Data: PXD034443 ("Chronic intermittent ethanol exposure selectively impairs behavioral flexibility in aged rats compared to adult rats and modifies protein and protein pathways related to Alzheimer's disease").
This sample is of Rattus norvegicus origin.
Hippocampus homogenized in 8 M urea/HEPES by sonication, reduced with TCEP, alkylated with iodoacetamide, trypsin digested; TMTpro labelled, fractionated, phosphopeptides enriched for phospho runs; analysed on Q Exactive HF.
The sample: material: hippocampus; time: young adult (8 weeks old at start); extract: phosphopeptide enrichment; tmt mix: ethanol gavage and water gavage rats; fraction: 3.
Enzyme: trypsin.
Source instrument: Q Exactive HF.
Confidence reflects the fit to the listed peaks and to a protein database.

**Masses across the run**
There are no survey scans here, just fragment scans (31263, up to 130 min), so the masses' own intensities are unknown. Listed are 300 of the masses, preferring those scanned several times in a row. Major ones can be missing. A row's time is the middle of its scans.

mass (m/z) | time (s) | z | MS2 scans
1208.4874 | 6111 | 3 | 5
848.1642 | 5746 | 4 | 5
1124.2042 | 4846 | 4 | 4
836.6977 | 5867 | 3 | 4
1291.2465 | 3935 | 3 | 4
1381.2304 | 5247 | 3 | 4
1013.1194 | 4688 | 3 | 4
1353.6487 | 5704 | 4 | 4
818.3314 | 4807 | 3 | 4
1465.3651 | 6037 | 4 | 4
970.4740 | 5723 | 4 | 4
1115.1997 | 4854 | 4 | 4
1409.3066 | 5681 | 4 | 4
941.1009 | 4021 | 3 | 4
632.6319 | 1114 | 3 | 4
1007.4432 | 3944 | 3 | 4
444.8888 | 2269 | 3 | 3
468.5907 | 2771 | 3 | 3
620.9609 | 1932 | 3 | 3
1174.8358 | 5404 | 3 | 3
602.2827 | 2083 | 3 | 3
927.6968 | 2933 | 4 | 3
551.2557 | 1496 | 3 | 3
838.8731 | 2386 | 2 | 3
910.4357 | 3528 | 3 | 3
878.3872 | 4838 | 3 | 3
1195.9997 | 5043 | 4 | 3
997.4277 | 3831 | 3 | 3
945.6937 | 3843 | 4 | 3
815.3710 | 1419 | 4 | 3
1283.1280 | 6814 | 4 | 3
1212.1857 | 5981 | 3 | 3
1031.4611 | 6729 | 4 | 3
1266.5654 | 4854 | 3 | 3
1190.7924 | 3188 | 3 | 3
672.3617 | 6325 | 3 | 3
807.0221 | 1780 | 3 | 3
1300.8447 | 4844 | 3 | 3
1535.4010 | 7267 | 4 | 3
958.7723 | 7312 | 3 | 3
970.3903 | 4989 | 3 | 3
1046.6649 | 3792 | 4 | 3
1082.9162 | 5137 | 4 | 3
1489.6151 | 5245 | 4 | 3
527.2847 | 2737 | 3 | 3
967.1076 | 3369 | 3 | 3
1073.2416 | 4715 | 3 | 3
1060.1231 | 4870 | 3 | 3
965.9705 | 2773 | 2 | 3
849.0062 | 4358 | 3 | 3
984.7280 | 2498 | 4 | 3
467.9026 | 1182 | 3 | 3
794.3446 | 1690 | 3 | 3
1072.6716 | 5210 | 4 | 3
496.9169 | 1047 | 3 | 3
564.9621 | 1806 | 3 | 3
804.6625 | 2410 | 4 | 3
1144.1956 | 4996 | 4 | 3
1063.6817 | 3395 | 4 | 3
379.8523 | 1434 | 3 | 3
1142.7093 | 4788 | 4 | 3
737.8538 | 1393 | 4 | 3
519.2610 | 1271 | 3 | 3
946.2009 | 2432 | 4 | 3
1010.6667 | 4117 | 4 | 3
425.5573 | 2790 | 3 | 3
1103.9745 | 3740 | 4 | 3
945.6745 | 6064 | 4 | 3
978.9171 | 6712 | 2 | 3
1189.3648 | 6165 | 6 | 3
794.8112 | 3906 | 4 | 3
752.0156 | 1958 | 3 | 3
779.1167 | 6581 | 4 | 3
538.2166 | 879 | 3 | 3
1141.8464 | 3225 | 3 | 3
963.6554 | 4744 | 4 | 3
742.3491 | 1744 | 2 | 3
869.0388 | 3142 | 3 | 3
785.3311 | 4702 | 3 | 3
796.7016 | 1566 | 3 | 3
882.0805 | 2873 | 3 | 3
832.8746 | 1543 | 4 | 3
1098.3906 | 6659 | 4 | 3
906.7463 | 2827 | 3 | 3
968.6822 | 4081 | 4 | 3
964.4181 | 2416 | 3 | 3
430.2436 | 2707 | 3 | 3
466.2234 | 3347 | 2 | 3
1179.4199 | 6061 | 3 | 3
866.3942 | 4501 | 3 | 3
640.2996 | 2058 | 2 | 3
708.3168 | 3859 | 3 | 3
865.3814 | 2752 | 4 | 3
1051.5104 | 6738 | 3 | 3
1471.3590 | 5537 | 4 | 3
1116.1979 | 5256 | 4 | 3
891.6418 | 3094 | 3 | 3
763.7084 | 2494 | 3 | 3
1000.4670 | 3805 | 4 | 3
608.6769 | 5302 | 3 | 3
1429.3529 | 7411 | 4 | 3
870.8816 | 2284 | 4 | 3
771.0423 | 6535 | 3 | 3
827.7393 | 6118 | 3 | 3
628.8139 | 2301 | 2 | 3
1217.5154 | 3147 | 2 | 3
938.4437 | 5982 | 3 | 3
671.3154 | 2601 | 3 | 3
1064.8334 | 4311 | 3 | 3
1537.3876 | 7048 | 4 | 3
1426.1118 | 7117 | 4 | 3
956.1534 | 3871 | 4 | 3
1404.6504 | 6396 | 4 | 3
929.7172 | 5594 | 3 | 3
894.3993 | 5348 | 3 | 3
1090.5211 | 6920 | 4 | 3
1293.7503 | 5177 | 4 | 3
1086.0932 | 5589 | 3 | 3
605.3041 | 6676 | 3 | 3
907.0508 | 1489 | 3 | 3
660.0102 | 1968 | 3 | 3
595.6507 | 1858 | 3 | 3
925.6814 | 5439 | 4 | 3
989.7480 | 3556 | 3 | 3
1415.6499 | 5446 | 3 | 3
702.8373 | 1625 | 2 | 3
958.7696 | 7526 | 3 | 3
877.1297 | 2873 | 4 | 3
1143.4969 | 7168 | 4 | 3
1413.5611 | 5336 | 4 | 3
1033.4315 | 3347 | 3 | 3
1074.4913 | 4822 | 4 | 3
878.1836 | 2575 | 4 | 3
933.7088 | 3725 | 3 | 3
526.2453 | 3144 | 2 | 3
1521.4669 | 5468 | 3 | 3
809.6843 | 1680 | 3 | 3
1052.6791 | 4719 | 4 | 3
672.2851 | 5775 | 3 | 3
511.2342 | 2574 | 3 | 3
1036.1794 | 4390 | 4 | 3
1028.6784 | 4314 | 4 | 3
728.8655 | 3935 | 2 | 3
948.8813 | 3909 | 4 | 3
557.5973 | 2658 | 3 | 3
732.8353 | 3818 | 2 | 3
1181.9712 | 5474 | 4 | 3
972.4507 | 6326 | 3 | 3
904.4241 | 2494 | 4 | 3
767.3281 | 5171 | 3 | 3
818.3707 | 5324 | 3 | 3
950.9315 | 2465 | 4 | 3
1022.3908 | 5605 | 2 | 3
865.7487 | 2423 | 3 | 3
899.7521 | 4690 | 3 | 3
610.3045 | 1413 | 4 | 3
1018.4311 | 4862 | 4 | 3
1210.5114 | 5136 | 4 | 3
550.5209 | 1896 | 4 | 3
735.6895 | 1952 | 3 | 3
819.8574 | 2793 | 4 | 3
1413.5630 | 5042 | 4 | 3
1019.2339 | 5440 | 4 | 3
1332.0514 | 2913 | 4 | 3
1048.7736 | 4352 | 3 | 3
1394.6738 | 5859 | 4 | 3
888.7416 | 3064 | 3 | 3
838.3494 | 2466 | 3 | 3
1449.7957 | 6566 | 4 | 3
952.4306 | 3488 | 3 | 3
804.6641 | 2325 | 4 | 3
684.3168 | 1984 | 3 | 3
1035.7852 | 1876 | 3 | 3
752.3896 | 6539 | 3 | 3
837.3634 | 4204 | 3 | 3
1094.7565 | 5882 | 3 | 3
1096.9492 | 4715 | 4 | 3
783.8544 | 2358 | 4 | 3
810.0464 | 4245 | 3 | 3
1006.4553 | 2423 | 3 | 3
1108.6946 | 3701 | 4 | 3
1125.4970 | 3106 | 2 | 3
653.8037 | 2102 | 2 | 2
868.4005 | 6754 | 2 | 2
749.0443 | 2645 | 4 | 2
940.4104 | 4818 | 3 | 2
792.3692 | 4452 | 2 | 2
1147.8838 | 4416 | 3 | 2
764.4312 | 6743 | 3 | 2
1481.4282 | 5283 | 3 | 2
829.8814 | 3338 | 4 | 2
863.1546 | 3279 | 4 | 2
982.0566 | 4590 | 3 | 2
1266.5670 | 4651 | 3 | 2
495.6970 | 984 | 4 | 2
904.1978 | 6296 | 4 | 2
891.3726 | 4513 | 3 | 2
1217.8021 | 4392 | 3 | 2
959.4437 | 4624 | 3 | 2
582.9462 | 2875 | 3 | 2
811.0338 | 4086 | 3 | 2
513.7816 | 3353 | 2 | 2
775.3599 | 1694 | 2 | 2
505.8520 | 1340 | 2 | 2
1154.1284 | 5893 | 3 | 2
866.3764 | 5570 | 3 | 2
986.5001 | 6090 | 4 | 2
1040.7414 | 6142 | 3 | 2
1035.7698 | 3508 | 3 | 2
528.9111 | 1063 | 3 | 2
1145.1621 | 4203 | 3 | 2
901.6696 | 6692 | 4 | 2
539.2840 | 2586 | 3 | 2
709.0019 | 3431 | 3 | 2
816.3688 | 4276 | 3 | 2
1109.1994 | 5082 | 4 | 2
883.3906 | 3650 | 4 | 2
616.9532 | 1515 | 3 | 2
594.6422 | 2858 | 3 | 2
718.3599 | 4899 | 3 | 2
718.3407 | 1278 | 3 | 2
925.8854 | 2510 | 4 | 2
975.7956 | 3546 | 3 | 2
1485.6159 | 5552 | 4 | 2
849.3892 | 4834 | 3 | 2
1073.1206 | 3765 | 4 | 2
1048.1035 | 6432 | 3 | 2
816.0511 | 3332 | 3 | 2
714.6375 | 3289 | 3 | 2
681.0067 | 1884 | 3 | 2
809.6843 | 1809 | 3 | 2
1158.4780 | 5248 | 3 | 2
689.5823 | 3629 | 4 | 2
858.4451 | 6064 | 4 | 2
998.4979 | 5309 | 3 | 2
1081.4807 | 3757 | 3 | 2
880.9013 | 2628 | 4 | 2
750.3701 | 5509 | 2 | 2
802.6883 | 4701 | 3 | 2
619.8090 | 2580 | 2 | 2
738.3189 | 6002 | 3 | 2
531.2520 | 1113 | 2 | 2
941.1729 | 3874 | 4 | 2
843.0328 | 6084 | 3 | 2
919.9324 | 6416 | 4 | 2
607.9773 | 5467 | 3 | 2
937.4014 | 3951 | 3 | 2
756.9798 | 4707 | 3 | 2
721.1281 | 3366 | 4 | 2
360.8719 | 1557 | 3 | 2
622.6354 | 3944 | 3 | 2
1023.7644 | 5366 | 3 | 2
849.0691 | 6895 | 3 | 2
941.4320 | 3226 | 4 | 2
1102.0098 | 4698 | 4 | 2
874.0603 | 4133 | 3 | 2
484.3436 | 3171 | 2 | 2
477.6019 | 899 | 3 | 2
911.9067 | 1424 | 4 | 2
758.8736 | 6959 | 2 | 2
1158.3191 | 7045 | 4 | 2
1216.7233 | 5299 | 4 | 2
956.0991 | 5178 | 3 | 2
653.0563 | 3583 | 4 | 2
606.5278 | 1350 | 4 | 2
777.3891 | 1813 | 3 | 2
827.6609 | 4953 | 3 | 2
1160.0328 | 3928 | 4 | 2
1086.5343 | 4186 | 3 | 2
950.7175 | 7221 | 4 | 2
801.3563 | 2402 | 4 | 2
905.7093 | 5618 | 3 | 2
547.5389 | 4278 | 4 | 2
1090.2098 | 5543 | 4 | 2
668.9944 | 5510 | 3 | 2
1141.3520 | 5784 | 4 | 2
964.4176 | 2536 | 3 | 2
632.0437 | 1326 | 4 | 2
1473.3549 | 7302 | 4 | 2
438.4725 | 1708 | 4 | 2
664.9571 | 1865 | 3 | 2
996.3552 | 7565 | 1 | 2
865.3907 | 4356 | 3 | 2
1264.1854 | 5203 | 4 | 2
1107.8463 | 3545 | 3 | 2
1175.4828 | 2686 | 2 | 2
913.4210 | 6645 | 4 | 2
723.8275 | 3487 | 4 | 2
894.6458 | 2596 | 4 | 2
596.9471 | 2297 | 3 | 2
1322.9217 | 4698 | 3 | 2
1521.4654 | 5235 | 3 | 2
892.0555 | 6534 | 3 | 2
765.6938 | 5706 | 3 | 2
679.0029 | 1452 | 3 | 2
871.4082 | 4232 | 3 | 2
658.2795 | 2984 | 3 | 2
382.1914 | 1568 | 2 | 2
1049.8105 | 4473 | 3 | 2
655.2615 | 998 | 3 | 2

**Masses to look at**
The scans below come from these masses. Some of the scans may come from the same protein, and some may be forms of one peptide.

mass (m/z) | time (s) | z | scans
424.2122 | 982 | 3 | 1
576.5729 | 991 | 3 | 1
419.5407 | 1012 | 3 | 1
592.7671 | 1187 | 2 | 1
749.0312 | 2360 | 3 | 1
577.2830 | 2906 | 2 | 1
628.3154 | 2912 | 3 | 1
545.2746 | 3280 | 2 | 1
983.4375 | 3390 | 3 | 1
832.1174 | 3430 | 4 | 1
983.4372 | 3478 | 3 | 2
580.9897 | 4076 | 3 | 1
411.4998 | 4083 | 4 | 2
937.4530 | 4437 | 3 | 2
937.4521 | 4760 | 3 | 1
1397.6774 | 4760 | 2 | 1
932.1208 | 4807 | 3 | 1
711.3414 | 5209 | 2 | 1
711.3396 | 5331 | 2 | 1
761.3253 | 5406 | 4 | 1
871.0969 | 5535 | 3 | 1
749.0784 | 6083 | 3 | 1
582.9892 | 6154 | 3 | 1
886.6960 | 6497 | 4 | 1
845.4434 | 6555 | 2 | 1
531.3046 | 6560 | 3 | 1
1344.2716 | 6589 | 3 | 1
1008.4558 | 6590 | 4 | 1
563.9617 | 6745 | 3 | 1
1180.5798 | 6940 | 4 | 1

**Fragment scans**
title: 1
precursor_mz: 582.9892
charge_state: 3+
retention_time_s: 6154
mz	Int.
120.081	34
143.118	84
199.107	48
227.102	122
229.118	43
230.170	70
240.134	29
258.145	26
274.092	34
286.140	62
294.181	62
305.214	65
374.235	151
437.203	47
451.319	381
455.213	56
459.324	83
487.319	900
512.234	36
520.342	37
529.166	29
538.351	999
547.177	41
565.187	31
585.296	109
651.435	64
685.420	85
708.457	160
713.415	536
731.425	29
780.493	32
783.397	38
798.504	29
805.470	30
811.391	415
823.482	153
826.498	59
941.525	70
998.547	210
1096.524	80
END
Assignments: 199.107: int. PE-CO, 227.102: int. PE, 229.118: int. ID, 240.134: int. GLS-H2O, 258.145: int. GLS, 286.140: int. IDG, 305.214: intact tag, 451.319: y_1, 455.213: int. PEID, 487.319: b_2-H3PO4, 512.234: int. PEIDG, 520.342: y_2-H2O, 538.351: y_2, 585.296: b_2, 651.435: y_3, 708.457: y_4, 713.415: b_4-H3PO4, 783.397: a_4, 805.470: y_5-H2O, 811.391: b_4, 823.482: y_5, 826.498: b_5-H3PO4, 941.525: b_6-H3PO4, 998.547: b_7-H3PO4, 1096.524: b_7
Likeliest peptide: (tmtpro)-S(ph)LPEIDGLSK(tmtpro)
Confidence in the match: 99%

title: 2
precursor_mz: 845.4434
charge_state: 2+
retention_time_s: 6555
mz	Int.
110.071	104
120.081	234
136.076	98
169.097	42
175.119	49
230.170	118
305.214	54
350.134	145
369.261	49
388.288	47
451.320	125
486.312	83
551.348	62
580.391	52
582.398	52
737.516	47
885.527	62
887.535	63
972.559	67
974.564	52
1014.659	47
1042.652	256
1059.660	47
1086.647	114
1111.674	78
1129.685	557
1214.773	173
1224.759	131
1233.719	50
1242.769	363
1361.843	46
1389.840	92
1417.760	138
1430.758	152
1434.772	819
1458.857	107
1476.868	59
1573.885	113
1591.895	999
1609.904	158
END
Assignments: 120.081: immonium F, 305.214: intact tag, 350.134: y_3-H3PO4, 737.516: b_1, 1014.659: a_4, 1042.652: b_4, 1111.674: b_5-H2O, 1129.685: b_5, 1214.773: a_6, 1224.759: b_6-H2O, 1242.769: b_6, 1361.843: a_7, 1389.840: b_7, 1458.857: b_8-H3PO4
Likeliest peptide: (tmtpro)-K(tmtpro)SFASLFS(ph)D
Confidence in the match: 99%

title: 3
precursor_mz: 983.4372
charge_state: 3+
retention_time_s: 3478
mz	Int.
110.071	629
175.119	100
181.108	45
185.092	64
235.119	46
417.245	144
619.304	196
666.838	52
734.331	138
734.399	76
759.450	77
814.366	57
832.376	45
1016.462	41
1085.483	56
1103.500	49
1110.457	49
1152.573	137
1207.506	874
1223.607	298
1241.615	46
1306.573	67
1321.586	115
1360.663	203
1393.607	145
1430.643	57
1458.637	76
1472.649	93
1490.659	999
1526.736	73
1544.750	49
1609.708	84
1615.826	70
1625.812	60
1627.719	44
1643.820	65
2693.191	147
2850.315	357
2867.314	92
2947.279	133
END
Assignments: 110.071: immonium H, 175.119: y_1, 185.092: int. PS, 235.119: int. HP, 417.245: y_3, 619.304: y_5, 734.331: y_6, 734.399: b_5-H3PO4, 814.366: y_15^2+, 832.376: b_5, 1016.462: b_7-H2O, 1103.500: b_8-H2O, 1110.457: y_10, 1152.573: b_9-H3PO4, 1207.506: y_11, 1223.607: b_10-H3PO4, 1306.573: y_12, 1321.586: b_10, 1360.663: b_11-H3PO4, 1393.607: y_13, 1430.643: a_11, 1458.637: b_11, 1472.649: y_14-H2O, 1490.659: y_14, 1544.750: b_13-H3PO4, 1609.708: y_15-H2O, 1627.719: y_15, 1643.820: b_14-H3PO4
Likeliest peptide: (tmtpro)-S(ph)SSSVTTSEAHPSVPSSSDDSDLER
Confidence in the match: 50%
Not ruled out: (tmtpro)-SS(ph)SSVTTSEAHPSVPSSSDDSDLER (20%); (tmtpro)-SSS(ph)SVTTSEAHPSVPSSSDDSDLER (20%); (tmtpro)-SSSS(ph)VTTSEAHPSVPSSSDDSDLER (10%)

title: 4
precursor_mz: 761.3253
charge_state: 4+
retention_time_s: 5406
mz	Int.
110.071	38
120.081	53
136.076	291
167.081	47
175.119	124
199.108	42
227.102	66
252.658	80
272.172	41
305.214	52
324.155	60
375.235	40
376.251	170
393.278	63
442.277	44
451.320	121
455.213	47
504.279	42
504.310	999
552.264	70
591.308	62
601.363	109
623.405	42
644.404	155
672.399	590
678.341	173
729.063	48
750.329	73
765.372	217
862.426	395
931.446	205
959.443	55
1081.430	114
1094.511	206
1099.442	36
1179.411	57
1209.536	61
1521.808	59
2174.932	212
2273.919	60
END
Assignments: 136.076: immonium Y, 175.119: y_1, 199.108: int. PE-CO, 227.102: int. PE, 305.214: intact tag, 324.155: int. PPE, 375.235: y_3, 376.251: b_1, 504.279: y_4, 504.310: b_2, 591.308: y_5, 601.363: b_3, 644.404: a_4, 672.399: b_4, 678.341: y_6, 765.372: y_7, 862.426: y_8, 931.446: y_9-H3PO4, 1094.511: y_10-H3PO4, 1209.536: y_11-H3PO4
Likeliest peptide: (tmtpro)-AQPAPPELNS(ph)ESEDYS(ph)PSSSETVR with an M+1 precursor
Confidence in the match: 50%
Not ruled out: (tmtpro)-AQPAPPELNSES(ph)EDYS(ph)PSSSETVR with an M+1 precursor (40%)

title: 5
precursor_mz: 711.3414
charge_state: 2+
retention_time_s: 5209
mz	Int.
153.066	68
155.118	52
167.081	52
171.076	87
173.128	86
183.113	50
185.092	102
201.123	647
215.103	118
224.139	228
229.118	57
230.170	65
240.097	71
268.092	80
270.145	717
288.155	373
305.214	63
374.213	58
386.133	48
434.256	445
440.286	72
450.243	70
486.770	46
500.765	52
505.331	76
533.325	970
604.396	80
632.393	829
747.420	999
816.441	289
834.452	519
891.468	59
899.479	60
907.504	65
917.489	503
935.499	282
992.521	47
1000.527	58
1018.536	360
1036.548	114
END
Assignments: 201.123: y_2-H3PO4, 215.103: int. VD, 288.155: y_3-H3PO4, 305.214: intact tag, 386.133: y_3, 434.256: b_1, 505.331: a_2, 533.325: b_2, 604.396: a_3, 632.393: b_3, 747.420: b_4, 816.441: b_5-H2O, 834.452: b_5, 907.504: a_6, 917.489: b_6-H2O, 935.499: b_6, 1018.536: b_7-H2O, 1036.548: b_7
Likeliest peptide: (tmtpro)-EVVDSTTSS(ph)L
Confidence in the match: 90%
Not ruled out: (tmtpro)-EVVDSTTS(ph)SL (10%)

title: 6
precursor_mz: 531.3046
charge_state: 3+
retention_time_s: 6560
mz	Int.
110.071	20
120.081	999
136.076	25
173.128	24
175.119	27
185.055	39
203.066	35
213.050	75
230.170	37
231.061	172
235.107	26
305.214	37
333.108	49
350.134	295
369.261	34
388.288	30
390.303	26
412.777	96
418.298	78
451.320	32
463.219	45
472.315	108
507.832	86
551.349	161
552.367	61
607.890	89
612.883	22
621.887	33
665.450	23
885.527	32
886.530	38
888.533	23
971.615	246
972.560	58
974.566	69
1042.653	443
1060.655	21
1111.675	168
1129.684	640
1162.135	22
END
Assignments: 120.081: immonium F, 185.055: y_2-H2O, 203.066: y_2, 235.107: int. SF, 305.214: intact tag, 350.134: y_3, 369.261: b_1^2+, 412.777: b_2^2+, 463.219: y_4, 612.883: b_6-H2O^2+, 621.887: b_6^2+, 971.615: b_3, 1042.653: b_4, 1111.675: b_5-H2O, 1129.684: b_5
Likeliest peptide: (tmtpro)-K(tmtpro)SFASLFS(-h2o)D
Confidence in the match: 80%
Not ruled out: (tmtpro)-K(tmtpro)SFASLFSD(-h2o) (10%)

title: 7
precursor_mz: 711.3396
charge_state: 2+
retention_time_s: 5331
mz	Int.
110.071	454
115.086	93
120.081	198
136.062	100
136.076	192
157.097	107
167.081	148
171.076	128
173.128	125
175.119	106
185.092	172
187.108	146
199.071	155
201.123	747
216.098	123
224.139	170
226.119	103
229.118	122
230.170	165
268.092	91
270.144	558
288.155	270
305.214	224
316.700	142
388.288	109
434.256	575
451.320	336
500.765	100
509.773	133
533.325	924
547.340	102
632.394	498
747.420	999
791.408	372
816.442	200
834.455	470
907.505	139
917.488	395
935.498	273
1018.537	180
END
Same precursor as scan 5, but 2 min later. The peaks in common include scan 5's b_1, b_2, b_3, b_4, b_5 and b_6.
Assignments: 201.123: y_2-H3PO4, 288.155: y_3-H3PO4, 305.214: intact tag, 434.256: b_1, 533.325: b_2, 632.394: b_3, 747.420: b_4, 816.442: b_5-H2O, 834.455: b_5, 907.505: a_6, 917.488: b_6-H2O, 935.498: b_6, 1018.537: b_7-H2O
Likeliest peptide: (tmtpro)-EVVDSTTSS(ph)L
Confidence in the match: 55%
Not ruled out: (tmtpro)-EVVDSTTS(ph)SL (25%); (tmtpro)-EVVDSTT(ph)SSL (15%)

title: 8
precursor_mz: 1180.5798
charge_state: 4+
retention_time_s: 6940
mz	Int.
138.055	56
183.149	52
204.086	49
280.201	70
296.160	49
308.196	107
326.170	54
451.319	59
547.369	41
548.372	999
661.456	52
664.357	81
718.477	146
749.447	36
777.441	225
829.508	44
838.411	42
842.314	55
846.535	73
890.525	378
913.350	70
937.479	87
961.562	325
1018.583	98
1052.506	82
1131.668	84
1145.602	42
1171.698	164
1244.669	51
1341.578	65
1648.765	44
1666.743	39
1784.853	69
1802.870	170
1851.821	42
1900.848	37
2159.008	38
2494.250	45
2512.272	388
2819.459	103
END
Assignments: 296.160: int. PPT, 308.196: int. PPL, 326.170: int. PLD, 451.319: y_1, 548.372: y_2, 661.456: y_3, 664.357: b_4, 718.477: y_4, 749.447: a_5, 777.441: b_5, 829.508: y_5-NH3, 846.535: y_5, 890.525: b_6, 961.562: b_7, 1018.583: b_8, 1131.668: b_9, 1171.698: y_8, 1802.870: b_15-H3PO4, 1900.848: b_15, 2494.250: y_20-H2O, 2512.272: y_20, 2819.459: y_23
Likeliest peptide: (tmtpro)-ASNSLIAGLS(ph)QDDEDPPLPPTPMNSLVDEC(cam)PLDQGLPK(tmtpro)
Confidence in the match: 85%
Not ruled out: something unlisted (15%)

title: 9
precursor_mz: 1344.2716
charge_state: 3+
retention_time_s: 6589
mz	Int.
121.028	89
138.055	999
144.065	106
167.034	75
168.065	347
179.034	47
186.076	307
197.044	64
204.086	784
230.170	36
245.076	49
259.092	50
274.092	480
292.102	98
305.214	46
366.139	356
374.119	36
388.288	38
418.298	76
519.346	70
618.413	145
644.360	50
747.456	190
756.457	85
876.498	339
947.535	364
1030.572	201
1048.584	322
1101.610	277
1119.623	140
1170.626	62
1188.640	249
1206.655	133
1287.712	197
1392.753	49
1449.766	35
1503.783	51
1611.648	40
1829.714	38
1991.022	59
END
Assignments: 245.076: int. DE, 259.092: int. EE, 305.214: intact tag, 374.119: int. DEE, 418.298: b_1, 519.346: b_2, 618.413: b_3, 747.456: b_4, 876.498: b_5, 947.535: b_6, 1030.572: b_7-H2O, 1048.584: b_7, 1101.610: b_8-H2O, 1119.623: b_8, 1188.640: b_9-H2O, 1206.655: b_9, 1287.712: b_10-H2O, 1392.753: b_11, 1503.783: b_12-H2O, 1611.648: y_11-H3PO4, 1829.714: y_13-H3PO4, 1991.022: b_18
Likeliest peptide: (tmtpro)-LTVEEATASVSEGGGLQGISMK(tmtpro)DS(ph)DEEDEEDD
Confidence in the match: 70%
Not ruled out: (tmtpro)-LTVEEATASVSEGGGLQGIS(ph)MK(tmtpro)DSDEEDEEDD (15%)

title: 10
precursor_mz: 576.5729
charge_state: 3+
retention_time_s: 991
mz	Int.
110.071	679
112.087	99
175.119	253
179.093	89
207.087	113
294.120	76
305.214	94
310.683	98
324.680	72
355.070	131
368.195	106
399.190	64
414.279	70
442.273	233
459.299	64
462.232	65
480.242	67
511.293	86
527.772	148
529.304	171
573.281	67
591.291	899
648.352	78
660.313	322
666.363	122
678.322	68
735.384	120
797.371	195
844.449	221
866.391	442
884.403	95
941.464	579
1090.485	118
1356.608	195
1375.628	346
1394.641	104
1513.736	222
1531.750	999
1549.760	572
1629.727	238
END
Assignments: 110.071: immonium H, 112.087: immonium R-NH3, 175.119: y_1, 305.214: intact tag, 324.680: b_3-H2O^2+, 368.195: b_4-H3PO4^2+, 399.190: y_7-H3PO4^2+, 414.279: a_1, 442.273: b_1, 511.293: b_2-H2O, 529.304: b_2, 573.281: y_5-H2O, 591.291: y_5, 648.352: b_3-H2O, 660.313: y_6-H3PO4, 666.363: b_3, 735.384: b_4-H3PO4, 797.371: y_7-H3PO4
Likeliest peptide: (tmtpro)-HSHS(ph)HS(ph)PMSTR
Confidence in the match: 55%
Not ruled out: (tmtpro)-HS(ph)HSHS(ph)PMSTR (40%)

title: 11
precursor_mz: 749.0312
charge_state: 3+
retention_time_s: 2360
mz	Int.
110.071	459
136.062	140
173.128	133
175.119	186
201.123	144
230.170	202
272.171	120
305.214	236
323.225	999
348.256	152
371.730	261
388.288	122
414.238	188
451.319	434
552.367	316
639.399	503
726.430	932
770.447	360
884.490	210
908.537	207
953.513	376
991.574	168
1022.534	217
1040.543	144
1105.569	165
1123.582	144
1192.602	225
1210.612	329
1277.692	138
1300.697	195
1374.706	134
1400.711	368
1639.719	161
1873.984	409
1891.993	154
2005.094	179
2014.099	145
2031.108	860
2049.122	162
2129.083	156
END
Assignments: 110.071: immonium H, 305.214: intact tag, 414.238: b_5^2+, 451.319: y_1, 552.367: y_2, 639.399: y_3, 726.430: y_4, 770.447: b_4, 884.490: b_6, 908.537: y_6-H3PO4, 953.513: b_7-H3PO4, 1040.543: b_8-H3PO4
Likeliest peptide: (tmtpro)-ISQHGGS(ph)STS(ph)LSSTK(tmtpro)
Confidence in the match: 40%
Not ruled out: (tmtpro)-ISQHGGSS(ph)TS(ph)LSSTK(tmtpro) (30%); (tmtpro)-ISQHGGSST(ph)S(ph)LSSTK(tmtpro) (20%)

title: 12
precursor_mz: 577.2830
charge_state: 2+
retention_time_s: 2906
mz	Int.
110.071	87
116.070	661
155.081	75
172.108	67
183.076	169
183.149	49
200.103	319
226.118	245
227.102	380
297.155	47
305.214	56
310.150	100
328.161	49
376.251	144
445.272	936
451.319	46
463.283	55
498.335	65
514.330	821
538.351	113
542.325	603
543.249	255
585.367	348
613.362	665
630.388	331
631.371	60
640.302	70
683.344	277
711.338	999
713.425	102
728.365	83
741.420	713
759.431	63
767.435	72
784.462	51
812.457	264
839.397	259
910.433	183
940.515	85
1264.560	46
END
Assignments: 116.070: y_1, 172.108: int. AQ-CO, 200.103: int. AQ, 226.118: y_2-H2O, 227.102: y_2-NH3, 297.155: y_3-H2O, 305.214: intact tag, 328.161: int. QAQ, 376.251: b_1, 445.272: b_2-H3PO4, 542.325: b_3-H3PO4, 543.249: b_2, 613.362: b_4-H3PO4, 640.302: b_3, 683.344: a_4, 711.338: b_4, 741.420: b_5-H3PO4, 812.457: b_6-H3PO4, 839.397: b_5, 910.433: b_6, 940.515: b_7-H3PO4
Likeliest peptide: (tmtpro)-AS(ph)PAQAQP
Confidence in the match: 99%

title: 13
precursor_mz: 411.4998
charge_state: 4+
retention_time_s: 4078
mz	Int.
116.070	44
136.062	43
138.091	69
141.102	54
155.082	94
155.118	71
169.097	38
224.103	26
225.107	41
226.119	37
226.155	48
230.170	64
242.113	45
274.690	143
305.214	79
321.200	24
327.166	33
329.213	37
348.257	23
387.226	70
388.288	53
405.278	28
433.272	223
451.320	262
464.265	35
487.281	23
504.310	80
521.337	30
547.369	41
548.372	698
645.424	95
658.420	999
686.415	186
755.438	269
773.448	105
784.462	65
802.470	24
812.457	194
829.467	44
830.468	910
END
Assignments: 141.102: int. PA-CO, 155.082: int. GP, 169.097: int. PA, 224.103: int. SGP-H2O, 226.119: int. GPA, 242.113: int. SGP, 274.690: y_2^2+, 305.214: intact tag, 327.166: int. S(-h2o)ISG, 405.278: a_1, 433.272: b_1, 451.320: y_1, 487.281: b_2-NH3, 504.310: b_2, 548.372: y_2, 645.424: y_3, 658.420: a_4, 686.415: b_4, 755.438: b_5-H2O, 773.448: b_5, 802.470: a_6, 812.457: b_6-H2O, 830.468: b_6
Likeliest peptide: (tmtpro)-QAS(-h2o)ISGPAPPK(tmtpro)
Confidence in the match: 55%
Not ruled out: (tmtpro)-QASIS(-h2o)GPAPPK(tmtpro) (35%)

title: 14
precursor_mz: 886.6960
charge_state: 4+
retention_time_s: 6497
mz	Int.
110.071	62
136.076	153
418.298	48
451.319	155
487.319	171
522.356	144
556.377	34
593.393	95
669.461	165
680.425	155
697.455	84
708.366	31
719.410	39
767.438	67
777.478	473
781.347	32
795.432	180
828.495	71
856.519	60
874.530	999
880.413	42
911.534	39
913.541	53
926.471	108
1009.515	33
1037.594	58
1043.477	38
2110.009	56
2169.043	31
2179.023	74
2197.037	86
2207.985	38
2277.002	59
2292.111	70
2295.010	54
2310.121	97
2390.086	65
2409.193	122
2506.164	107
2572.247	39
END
Assignments: 110.071: immonium H, 136.076: immonium Y, 418.298: b_1, 451.319: y_1, 487.319: b_2-H3PO4, 522.356: y_2, 593.393: y_3, 680.425: y_4, 697.455: b_4-H3PO4, 767.438: a_4, 777.478: y_5, 795.432: b_4, 828.495: b_5-H3PO4, 856.519: y_6-H2O, 874.530: y_6, 926.471: b_5, 1009.515: b_6-H2O, 1037.594: y_7, 2110.009: b_17-H3PO4, 2197.037: b_18-H3PO4, 2207.985: b_17, 2277.002: b_18-H2O, 2295.010: b_18, 2310.121: b_19-H3PO4, 2390.086: b_19-H2O, 2409.193: b_20-H3PO4, 2572.247: b_21-H3PO4
Likeliest peptide: (tmtpro)-LS(ph)PIMTEQDDLGDGDVHSLVYPPSAAK(tmtpro)
Confidence in the match: 99%

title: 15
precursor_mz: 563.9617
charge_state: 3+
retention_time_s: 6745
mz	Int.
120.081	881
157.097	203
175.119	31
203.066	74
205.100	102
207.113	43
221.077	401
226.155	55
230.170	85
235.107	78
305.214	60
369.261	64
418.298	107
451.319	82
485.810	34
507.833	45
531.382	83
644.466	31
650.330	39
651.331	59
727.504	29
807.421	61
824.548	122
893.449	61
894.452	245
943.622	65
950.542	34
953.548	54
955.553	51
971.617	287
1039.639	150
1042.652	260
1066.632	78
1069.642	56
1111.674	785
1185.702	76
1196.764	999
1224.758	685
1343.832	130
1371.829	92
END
Assignments: 120.081: immonium F, 203.066: y_2-H2O, 207.113: int. SF-CO, 221.077: y_2, 235.107: int. SF, 305.214: intact tag, 369.261: b_1^2+, 824.548: b_2, 943.622: a_3, 971.617: b_3, 1042.652: b_4, 1111.674: b_5-H3PO4, 1224.758: b_6-H3PO4, 1371.829: b_7-H3PO4
Likeliest peptide: (tmtpro)-K(tmtpro)SFAS(ph)LFSD
Confidence in the match: 99%

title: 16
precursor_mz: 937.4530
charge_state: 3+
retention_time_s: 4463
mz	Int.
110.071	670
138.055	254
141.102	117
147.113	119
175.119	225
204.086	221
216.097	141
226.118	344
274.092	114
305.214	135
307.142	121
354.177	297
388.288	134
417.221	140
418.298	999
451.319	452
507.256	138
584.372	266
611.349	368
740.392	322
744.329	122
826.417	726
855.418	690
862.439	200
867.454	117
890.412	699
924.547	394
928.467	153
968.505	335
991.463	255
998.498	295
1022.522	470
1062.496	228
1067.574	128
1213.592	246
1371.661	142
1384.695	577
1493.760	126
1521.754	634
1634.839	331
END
Assignments: 175.119: y_1, 305.214: intact tag, 354.177: int. PQQ, 417.221: y_4, 418.298: b_1, 584.372: b_3-H3PO4, 826.417: y_8-CH4SO, 862.439: b_5-H2O, 890.412: y_8, 924.547: b_7-H3PO4, 991.463: y_9, 998.498: y_10-CH4SO, 1022.522: b_7, 1062.496: y_10, 1213.592: y_12-CH4SO, 1371.661: y_14-CH4SO
Likeliest peptide: (tmtpro)-LPS(ph)PTAAPQQSASQATPM(ox)TQGQGR
Confidence in the match: 90%

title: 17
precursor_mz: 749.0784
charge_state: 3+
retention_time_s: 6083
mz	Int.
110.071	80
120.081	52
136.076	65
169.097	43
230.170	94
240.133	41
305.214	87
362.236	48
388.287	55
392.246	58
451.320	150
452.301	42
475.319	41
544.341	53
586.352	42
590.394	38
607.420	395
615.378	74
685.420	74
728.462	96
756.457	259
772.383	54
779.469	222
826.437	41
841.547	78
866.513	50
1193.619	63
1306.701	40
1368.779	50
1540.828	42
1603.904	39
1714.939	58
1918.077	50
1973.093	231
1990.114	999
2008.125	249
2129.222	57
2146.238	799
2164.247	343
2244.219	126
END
Assignments: 305.214: intact tag, 362.236: b_1, 451.320: y_1, 475.319: b_2, 544.341: b_3-H3PO4, 590.394: y_2-NH3, 607.420: y_2, 615.378: b_4-H3PO4, 728.462: b_5-H3PO4, 779.469: y_4, 826.437: b_5, 841.547: b_6-H3PO4, 1193.619: y_8, 1306.701: y_9, 1368.779: b_11-H3PO4, 1540.828: b_13-H3PO4, 1603.904: y_12
Likeliest peptide: (tmtpro)-GIS(ph)ALLLNQGDGDRK(tmtpro)
Confidence in the match: 99%

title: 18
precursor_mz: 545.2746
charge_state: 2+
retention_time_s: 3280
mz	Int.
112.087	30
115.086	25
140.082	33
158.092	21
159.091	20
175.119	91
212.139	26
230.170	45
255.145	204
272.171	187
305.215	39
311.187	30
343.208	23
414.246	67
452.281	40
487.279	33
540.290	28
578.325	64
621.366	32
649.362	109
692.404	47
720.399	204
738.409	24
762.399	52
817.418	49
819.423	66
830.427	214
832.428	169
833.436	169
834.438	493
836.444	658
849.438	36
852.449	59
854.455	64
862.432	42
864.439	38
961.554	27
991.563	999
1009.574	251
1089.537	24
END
Assignments: 112.087: immonium R-NH3, 158.092: y_1-NH3, 175.119: y_1, 255.145: y_2-NH3, 272.171: y_2, 305.215: intact tag, 343.208: y_3, 414.246: y_4, 452.281: b_1, 540.290: y_6-H3PO4, 578.325: b_3-H3PO4, 649.362: b_4-H3PO4, 720.399: b_5-H3PO4, 1089.537: precursor
Likeliest peptide: (tmtpro)-FGS(ph)AAPR
Confidence in the match: 99%

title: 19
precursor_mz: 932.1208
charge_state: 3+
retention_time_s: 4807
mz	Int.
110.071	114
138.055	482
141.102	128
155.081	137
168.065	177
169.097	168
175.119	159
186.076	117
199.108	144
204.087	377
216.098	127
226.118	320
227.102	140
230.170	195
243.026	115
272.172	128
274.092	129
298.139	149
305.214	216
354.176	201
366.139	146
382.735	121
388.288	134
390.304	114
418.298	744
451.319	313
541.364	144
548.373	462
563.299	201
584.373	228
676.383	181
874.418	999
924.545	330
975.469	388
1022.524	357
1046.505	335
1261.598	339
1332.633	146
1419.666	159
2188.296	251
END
Relative to scan 16, this peptide measures about 16.00 Da lighter. Shared peaks include scan 16's b_1, b_7 and y_1. Moved by the same mass: that scan's y_8 to 874.418, y_9 to 975.469, y_10 to 1046.505.
Assignments: 141.102: int. AP-CO, 169.097: int. AP, 175.119: y_1, 199.108: int. PT, 216.098: int. QS, 226.118: int. PQ, 305.214: intact tag, 354.176: int. PQQ, 390.304: a_1, 418.298: b_1, 584.373: b_3-H3PO4, 874.418: y_8, 924.545: b_7-H3PO4, 975.469: y_9, 1022.524: b_7, 1046.505: y_10, 1261.598: y_12, 1332.633: y_13, 1419.666: y_14
Likeliest peptide: (tmtpro)-LPS(ph)PTAAPQQSASQATPMTQGQGR
Confidence in the match: 85%
Not ruled out: something unlisted (15%)

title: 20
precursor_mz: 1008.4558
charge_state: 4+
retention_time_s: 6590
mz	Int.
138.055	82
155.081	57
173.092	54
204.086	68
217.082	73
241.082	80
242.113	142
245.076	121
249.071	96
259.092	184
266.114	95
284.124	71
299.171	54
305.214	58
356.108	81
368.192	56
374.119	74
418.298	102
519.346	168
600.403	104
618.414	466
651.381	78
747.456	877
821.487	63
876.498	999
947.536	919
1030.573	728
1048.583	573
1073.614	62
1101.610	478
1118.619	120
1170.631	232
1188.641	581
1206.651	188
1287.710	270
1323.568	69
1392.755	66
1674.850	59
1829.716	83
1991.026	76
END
Assignments: 155.081: int. AT-H2O, 173.092: int. AT, 217.082: int. SE, 241.082: int. EE-H2O, 245.076: int. DE, 249.071: y_2, 259.092: int. EE, 299.171: int. GLQ, 305.214: intact tag, 356.108: int. DEE-H2O, 374.119: int. DEE, 418.298: b_1, 519.346: b_2, 600.403: b_3-H2O, 618.414: b_3, 747.456: b_4, 876.498: b_5, 947.536: b_6, 1030.573: b_7-H2O, 1048.583: b_7, 1101.610: b_8-H2O, 1188.641: b_9-H2O, 1206.651: b_9, 1287.710: b_10-H2O, 1392.755: b_11, 1674.850: b_15-H2O, 1829.716: y_13-H3PO4, 1991.026: b_18
Likeliest peptide: (tmtpro)-LTVEEATASVSEGGGLQGIS(ph)MK(tmtpro)DSDEEDEEDD
Confidence in the match: 45%
Not ruled out: (tmtpro)-LTVEEATASVSEGGGLQGISMK(tmtpro)DS(ph)DEEDEEDD (40%); something unlisted (15%)

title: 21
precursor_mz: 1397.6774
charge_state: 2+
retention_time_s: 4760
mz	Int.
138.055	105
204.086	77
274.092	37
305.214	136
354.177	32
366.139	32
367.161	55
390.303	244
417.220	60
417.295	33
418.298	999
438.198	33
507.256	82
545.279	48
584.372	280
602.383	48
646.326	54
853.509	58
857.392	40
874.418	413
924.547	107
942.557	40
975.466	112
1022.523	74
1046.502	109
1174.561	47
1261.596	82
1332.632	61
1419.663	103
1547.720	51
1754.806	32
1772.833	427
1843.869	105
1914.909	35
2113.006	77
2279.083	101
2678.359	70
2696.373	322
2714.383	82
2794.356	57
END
Same neutral mass as scan 19, at another charge. The peaks in common include that scan's b_1, b_7, y_8, y_9, y_10, y_12, y_13 and y_14.
Assignments: 305.214: intact tag, 354.177: int. PQQ, 390.303: a_1, 417.220: y_4, 418.298: b_1, 545.279: y_5, 584.372: b_3-H3PO4, 646.326: y_6, 853.509: b_6-H3PO4, 857.392: y_8-NH3, 874.418: y_8, 924.547: b_7-H3PO4, 975.466: y_9, 1022.523: b_7, 1046.502: y_10, 1174.561: y_11, 1261.596: y_12, 1332.632: y_13, 1419.663: y_14, 1547.720: y_15, 1772.833: y_17, 1843.869: y_18, 1914.909: y_19, 2113.006: y_21, 2279.083: y_23-H3PO4, 2794.356: precursor
Likeliest peptide: (tmtpro)-LPS(ph)PTAAPQQSASQATPMTQGQGR
Confidence in the match: 90%
Not ruled out: (tmtpro)-LPSPT(ph)AAPQQSASQATPMTQGQGR (5%)

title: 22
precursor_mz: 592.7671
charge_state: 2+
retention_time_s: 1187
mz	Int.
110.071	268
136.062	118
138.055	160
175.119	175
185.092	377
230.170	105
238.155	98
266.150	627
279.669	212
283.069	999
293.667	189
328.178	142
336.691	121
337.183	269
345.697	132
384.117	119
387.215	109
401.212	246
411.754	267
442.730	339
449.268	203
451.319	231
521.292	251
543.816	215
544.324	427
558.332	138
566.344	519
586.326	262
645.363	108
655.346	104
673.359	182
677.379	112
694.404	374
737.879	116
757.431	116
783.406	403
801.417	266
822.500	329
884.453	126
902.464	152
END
Assignments: 110.071: immonium H, 185.092: y_2-H3PO4, 283.069: y_2, 328.178: b_4-H2O^2+, 337.183: b_4^2+, 384.117: y_3, 401.212: b_5^2+, 442.730: b_6-H2O^2+, 449.268: b_2, 558.332: a_3, 586.326: b_3, 645.363: a_4, 655.346: b_4-H2O, 673.359: b_4, 783.406: b_5-H2O, 801.417: b_5, 884.453: b_6-H2O, 902.464: b_6
Likeliest peptide: (tmtpro)-GSHSQTPS(ph)
Confidence in the match: 98%

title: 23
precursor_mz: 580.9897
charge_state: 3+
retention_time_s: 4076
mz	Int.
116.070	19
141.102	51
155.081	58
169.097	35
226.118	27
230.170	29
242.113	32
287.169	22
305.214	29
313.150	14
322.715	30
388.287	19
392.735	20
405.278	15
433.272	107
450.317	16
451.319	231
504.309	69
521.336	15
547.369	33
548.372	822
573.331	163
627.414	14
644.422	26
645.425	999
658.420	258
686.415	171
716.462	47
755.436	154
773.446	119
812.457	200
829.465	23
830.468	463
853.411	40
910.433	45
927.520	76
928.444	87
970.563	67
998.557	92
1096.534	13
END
Assignments: 141.102: int. PA-CO, 155.081: int. GP, 169.097: int. PA, 226.118: int. GPA, 242.113: int. SGP, 305.214: intact tag, 313.150: int. SGPA, 405.278: a_1, 433.272: b_1, 451.319: y_1, 504.309: b_2, 548.372: y_2, 573.331: b_3-H3PO4, 627.414: y_3-H2O, 645.425: y_3, 686.415: b_4-H3PO4, 716.462: y_4, 773.446: b_5-H3PO4, 830.468: b_6-H3PO4, 853.411: b_5-H2O, 910.433: b_6-H2O, 927.520: b_7-H3PO4, 928.444: b_6, 998.557: b_8-H3PO4, 1096.534: b_8
Likeliest peptide: (tmtpro)-QAS(ph)ISGPAPPK(tmtpro)
Confidence in the match: 99%

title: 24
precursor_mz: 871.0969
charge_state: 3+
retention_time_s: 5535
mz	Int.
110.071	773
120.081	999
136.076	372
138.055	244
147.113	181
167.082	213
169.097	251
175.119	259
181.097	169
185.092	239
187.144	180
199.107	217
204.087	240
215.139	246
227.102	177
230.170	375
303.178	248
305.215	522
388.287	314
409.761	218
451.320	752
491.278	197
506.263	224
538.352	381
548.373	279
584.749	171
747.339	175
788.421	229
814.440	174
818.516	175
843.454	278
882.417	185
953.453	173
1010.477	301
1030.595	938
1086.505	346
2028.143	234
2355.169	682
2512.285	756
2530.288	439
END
Assignments: 120.081: immonium F, 175.119: y_1, 305.215: intact tag, 409.761: y_4^2+, 818.516: y_4, 1030.595: y_6
Likeliest peptide: (tmtpro)-S(ph)DSC(cam)SDFTAILPDK(tmtpro)PNR
Confidence in the match: 20%
Not ruled out: (tmtpro)-SDSC(cam)S(ph)DFTAILPDK(tmtpro)PNR (20%); (tmtpro)-SDS(ph)C(cam)SDFTAILPDK(tmtpro)PNR (15%); something unlisted (45%)

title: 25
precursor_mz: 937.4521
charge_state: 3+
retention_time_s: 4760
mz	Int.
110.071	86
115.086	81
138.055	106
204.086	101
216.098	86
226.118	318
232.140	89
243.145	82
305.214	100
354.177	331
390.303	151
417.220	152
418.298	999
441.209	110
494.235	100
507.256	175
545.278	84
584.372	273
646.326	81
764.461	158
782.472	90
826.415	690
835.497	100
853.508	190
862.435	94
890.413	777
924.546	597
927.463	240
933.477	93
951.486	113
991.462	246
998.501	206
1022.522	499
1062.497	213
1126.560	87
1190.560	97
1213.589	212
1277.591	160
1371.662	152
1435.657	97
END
The same precursor as scan 16, but 5 min later. Recurring here: that scan's b_1, b_7, y_4, y_8, y_9 and y_10.
Assignments: 216.098: int. QS, 226.118: int. PQ, 232.140: y_2, 305.214: intact tag, 354.177: int. PQQ, 390.303: a_1, 417.220: y_4, 418.298: b_1, 441.209: int. PQQS, 545.278: y_5, 584.372: b_3-H3PO4, 646.326: y_6, 782.472: b_5-H3PO4, 826.415: y_8-CH4SO, 853.508: b_6-H3PO4, 862.435: b_5-H2O, 890.413: y_8, 924.546: b_7-H3PO4, 927.463: y_9-CH4SO, 933.477: b_6-H2O, 951.486: b_6, 991.462: y_9, 998.501: y_10-CH4SO, 1022.522: b_7, 1062.497: y_10, 1126.560: y_11-CH4SO, 1190.560: y_11, 1213.589: y_12-CH4SO, 1277.591: y_12, 1371.662: y_14-CH4SO, 1435.657: y_14
Likeliest peptide: (tmtpro)-LPS(ph)PTAAPQQSASQATPM(ox)TQGQGR
Confidence in the match: 99%

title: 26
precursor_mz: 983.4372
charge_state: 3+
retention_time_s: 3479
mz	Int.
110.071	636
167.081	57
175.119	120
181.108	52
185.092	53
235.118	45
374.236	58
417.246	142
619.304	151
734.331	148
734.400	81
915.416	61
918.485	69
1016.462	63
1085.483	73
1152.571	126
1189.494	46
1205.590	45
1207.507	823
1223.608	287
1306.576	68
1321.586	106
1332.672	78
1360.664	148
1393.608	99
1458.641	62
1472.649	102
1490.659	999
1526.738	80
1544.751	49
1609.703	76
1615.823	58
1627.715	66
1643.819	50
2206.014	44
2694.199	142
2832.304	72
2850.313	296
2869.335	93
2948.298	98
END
Assignments: 110.071: immonium H, 167.081: int. PS-H2O, 175.119: y_1, 185.092: int. PS, 235.118: int. HP, 417.246: y_3, 619.304: y_5, 734.331: y_6, 734.400: b_5-H3PO4, 915.416: b_6-H2O, 1016.462: b_7-H2O, 1152.571: b_9-H3PO4, 1189.494: y_11-H2O, 1207.507: y_11, 1223.608: b_10-H3PO4, 1306.576: y_12, 1321.586: b_10, 1360.664: b_11-H3PO4, 1393.608: y_13, 1458.641: b_11, 1472.649: y_14-H2O, 1490.659: y_14, 1544.751: b_13-H3PO4, 1609.703: y_15-H2O, 1627.715: y_15, 1643.819: b_14-H3PO4, 2948.298: precursor
Likeliest peptide: (tmtpro)-S(ph)SSSVTTSEAHPSVPSSSDDSDLER
Confidence in the match: 65%
Not ruled out: (tmtpro)-SSS(ph)SVTTSEAHPSVPSSSDDSDLER (10%); (tmtpro)-SS(ph)SSVTTSEAHPSVPSSSDDSDLER (10%); (tmtpro)-SSSS(ph)VTTSEAHPSVPSSSDDSDLER (5%)

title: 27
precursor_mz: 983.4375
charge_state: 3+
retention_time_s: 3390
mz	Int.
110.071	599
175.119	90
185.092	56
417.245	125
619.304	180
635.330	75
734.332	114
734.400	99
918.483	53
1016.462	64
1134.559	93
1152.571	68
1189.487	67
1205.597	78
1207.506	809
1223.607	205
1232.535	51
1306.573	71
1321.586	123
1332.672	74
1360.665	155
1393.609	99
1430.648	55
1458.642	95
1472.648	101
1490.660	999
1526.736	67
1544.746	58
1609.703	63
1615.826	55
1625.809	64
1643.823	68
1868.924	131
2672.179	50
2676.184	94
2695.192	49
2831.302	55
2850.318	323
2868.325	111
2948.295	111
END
Assignments: 110.071: immonium H, 175.119: y_1, 185.092: int. PS, 417.245: y_3, 619.304: y_5, 635.330: b_4-H3PO4, 734.332: y_6, 734.400: b_5-H3PO4, 1016.462: b_7-H2O, 1152.571: b_9-H3PO4, 1189.487: y_11-H2O, 1207.506: y_11, 1223.607: b_10-H3PO4, 1232.535: b_9-H2O, 1306.573: y_12, 1321.586: b_10, 1360.665: b_11-H3PO4, 1393.609: y_13, 1430.648: a_11, 1458.642: b_11, 1472.648: y_14-H2O, 1490.660: y_14, 1544.746: b_13-H3PO4, 1609.703: y_15-H2O, 1643.823: b_14-H3PO4, 2676.184: b_24-H3PO4, 2948.295: precursor
Likeliest peptide: (tmtpro)-S(ph)SSSVTTSEAHPSVPSSSDDSDLER
Confidence in the match: 40%
Not ruled out: (tmtpro)-SSSS(ph)VTTSEAHPSVPSSSDDSDLER (20%); (tmtpro)-SS(ph)SSVTTSEAHPSVPSSSDDSDLER (15%); (tmtpro)-SSS(ph)SVTTSEAHPSVPSSSDDSDLER (15%)

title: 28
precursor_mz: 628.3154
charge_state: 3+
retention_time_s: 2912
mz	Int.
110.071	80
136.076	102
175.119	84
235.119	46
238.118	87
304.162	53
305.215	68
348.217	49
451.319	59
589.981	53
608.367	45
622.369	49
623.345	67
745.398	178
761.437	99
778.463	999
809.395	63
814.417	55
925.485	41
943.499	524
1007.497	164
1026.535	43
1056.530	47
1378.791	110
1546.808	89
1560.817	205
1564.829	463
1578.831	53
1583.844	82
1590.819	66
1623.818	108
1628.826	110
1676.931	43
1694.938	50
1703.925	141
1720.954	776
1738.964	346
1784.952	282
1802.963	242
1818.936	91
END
Assignments: none made
Likeliest peptide: no confident match

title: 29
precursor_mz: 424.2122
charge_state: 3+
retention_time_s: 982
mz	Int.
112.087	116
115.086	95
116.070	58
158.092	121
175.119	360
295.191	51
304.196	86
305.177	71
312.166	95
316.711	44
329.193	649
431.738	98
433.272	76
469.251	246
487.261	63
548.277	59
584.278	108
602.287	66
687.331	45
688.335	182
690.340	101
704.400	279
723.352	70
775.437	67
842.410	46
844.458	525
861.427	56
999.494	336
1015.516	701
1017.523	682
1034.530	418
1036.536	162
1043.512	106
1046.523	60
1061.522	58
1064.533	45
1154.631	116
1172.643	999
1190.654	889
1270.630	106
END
Assignments: 112.087: immonium R-NH3, 158.092: y_1-NH3, 175.119: y_1, 295.191: b_2^2+, 312.166: y_3-NH3, 329.193: y_3, 433.272: b_1, 469.251: y_5-H3PO4, 584.278: y_6-H3PO4, 704.400: b_3, 775.437: b_4, 844.458: b_5-H3PO4
Likeliest peptide: (tmtpro)-QRDAS(ph)PGR
Confidence in the match: 99%

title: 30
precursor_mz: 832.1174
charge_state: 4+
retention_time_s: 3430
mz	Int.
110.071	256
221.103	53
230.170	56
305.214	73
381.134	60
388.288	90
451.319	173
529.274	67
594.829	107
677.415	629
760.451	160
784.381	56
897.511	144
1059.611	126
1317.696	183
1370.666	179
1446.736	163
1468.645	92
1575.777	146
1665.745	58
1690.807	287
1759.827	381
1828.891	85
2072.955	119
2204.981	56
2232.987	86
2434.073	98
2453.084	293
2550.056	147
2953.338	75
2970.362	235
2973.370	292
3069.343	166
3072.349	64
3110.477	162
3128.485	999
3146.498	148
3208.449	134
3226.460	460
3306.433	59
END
Assignments: 110.071: immonium H, 305.214: intact tag, 451.319: y_1, 529.274: y_6-H3PO4^2+, 594.829: b_8^2+, 677.415: y_3, 760.451: y_4-H3PO4, 897.511: y_5-H3PO4, 1059.611: b_7, 1317.696: b_9, 1370.666: y_9-H3PO4, 1446.736: b_10, 1468.645: y_9, 1575.777: b_11, 1690.807: b_12, 1759.827: b_13-H3PO4, 2072.955: b_16-H3PO4, 2232.987: b_17-H3PO4
Likeliest peptide: (tmtpro)-RPSTALEEEEEDS(ph)PSEC(cam)HT(ph)PEK(tmtpro)
Confidence in the match: 99%

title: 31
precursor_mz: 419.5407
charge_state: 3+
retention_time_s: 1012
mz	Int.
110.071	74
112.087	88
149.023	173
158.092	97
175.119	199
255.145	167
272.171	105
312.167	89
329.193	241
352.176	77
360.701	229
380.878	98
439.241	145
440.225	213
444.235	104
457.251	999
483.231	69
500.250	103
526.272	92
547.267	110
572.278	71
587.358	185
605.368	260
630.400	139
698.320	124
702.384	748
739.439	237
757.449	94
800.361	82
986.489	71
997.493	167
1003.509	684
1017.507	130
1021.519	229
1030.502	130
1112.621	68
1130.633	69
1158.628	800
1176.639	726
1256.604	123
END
Assignments: 112.087: immonium R-NH3, 158.092: y_1-NH3, 175.119: y_1, 255.145: y_2-NH3, 272.171: y_2, 440.225: y_5-NH3, 444.235: b_7-H3PO4^2+, 457.251: y_5, 702.384: b_4-H3PO4, 800.361: b_4, 1256.604: precursor
Likeliest peptide: (tmtpro)-S(ph)DRGGGAPR
Confidence in the match: 40%
Not ruled out: (tmtpro)-S(ph)DGRGGAPR (10%); something unlisted (50%)

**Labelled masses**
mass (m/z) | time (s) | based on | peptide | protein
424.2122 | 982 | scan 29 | (tmtpro)-QRDAS(ph)PGR | Syn1
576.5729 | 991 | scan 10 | (tmtpro)-HSHS(ph)HS(ph)PMSTR (site uncertain) | Tra2b
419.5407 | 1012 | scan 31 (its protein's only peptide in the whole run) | (tmtpro)-S(ph)DRGGGAPR (only a guess) | Mettl14, if the peptide is right (rests on one peptide)
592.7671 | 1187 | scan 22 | (tmtpro)-GSHSQTPS(ph) | Syn1
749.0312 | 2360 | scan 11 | (tmtpro)-ISQHGGS(ph)STS(ph)LSSTK(tmtpro) (site uncertain) | Dclk1
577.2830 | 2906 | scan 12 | (tmtpro)-AS(ph)PAQAQP | a variant or close relative of Syn1
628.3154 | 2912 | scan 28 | unlabelled | -
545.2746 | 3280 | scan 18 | (tmtpro)-FGS(ph)AAPR | Grm2
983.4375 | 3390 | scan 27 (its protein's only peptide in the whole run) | (tmtpro)-S(ph)SSSVTTSEAHPSVPSSSDDSDLER (site uncertain) | Vasp (rests on one peptide)
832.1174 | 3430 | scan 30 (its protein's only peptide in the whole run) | (tmtpro)-RPSTALEEEEEDS(ph)PSEC(cam)HT(ph)PEK(tmtpro) | Arel1 (rests on one peptide)
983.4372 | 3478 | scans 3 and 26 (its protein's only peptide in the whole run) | (tmtpro)-S(ph)SSSVTTSEAHPSVPSSSDDSDLER (site uncertain) | Vasp (rests on one peptide)
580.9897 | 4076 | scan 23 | (tmtpro)-QAS(ph)ISGPAPPK(tmtpro) | Syn1
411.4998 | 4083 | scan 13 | (tmtpro)-QAS(-h2o)ISGPAPPK(tmtpro) (site uncertain) | Syn1
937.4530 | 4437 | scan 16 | (tmtpro)-LPS(ph)PTAAPQQSASQATPM(ox)TQGQGR | Syn1
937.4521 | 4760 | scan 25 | (tmtpro)-LPS(ph)PTAAPQQSASQATPM(ox)TQGQGR | Syn1
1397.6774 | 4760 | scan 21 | (tmtpro)-LPS(ph)PTAAPQQSASQATPMTQGQGR (site uncertain) | Syn1
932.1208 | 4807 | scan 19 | (tmtpro)-LPS(ph)PTAAPQQSASQATPMTQGQGR | Syn1
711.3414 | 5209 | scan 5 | (tmtpro)-EVVDSTTSS(ph)L (site uncertain) | Grm2
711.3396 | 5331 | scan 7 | (tmtpro)-EVVDSTTSS(ph)L (site uncertain) | Grm2
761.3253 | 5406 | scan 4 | (tmtpro)-AQPAPPELNS(ph)ESEDYS(ph)PSSSETVR with an M+1 precursor (site uncertain) | Dclk1
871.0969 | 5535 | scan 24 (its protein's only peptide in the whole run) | (tmtpro)-S(ph)DSC(cam)SDFTAILPDK(tmtpro)PNR (only a guess) | Rgs8, if the peptide is right (rests on one peptide)
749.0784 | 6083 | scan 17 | (tmtpro)-GIS(ph)ALLLNQGDGDRK(tmtpro) | Slc8a2
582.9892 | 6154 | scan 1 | (tmtpro)-S(ph)LPEIDGLSK(tmtpro) | Cadps
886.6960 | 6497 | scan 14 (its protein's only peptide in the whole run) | (tmtpro)-LS(ph)PIMTEQDDLGDGDVHSLVYPPSAAK(tmtpro) | Foxo1 (rests on one peptide)
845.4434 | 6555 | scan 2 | (tmtpro)-K(tmtpro)SFASLFS(ph)D | Syn1 (or a close relative)
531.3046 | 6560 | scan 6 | (tmtpro)-K(tmtpro)SFASLFS(-h2o)D (site uncertain) | Syn1 (or a close relative)
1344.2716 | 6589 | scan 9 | (tmtpro)-LTVEEATASVSEGGGLQGISMK(tmtpro)DS(ph)DEEDEEDD (site uncertain) | a variant or close relative of Cadps
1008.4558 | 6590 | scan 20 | (tmtpro)-LTVEEATASVSEGGGLQGIS(ph)MK(tmtpro)DSDEEDEEDD (site uncertain) | a variant or close relative of Cadps
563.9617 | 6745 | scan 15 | (tmtpro)-K(tmtpro)SFAS(ph)LFSD | Syn1 (or a close relative)
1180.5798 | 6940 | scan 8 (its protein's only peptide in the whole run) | (tmtpro)-ASNSLIAGLS(ph)QDDEDPPLPPTPMNSLVDEC(cam)PLDQGLPK(tmtpro) | Prune1 (rests on one peptide)

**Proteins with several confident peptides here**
- Scans 1, 9 and 20: 2 peptides of Calcium-dependent secretion activator 1 (Cadps, Q62717) or of its close relatives.
- Scans 2, 6, 12, 13, 15, 16, 19, 21, 22, 23, 25 and 29: 6 peptides of Synapsin-1 (Syn1, P09951) or of its close relatives.
- Scans 4 and 11: 2 peptides of Serine/threonine-protein kinase DCLK1 (Dclk1, A0A8I5ZWQ8). These scans cover residues 346-360 and 727-750 of its 756 residues.
- Scans 5, 7 and 18: 2 peptides of Metabotropic glutamate receptor 2 (Grm2, P31421). These scans cover residues 835-841 and 863-872 of its 872 residues.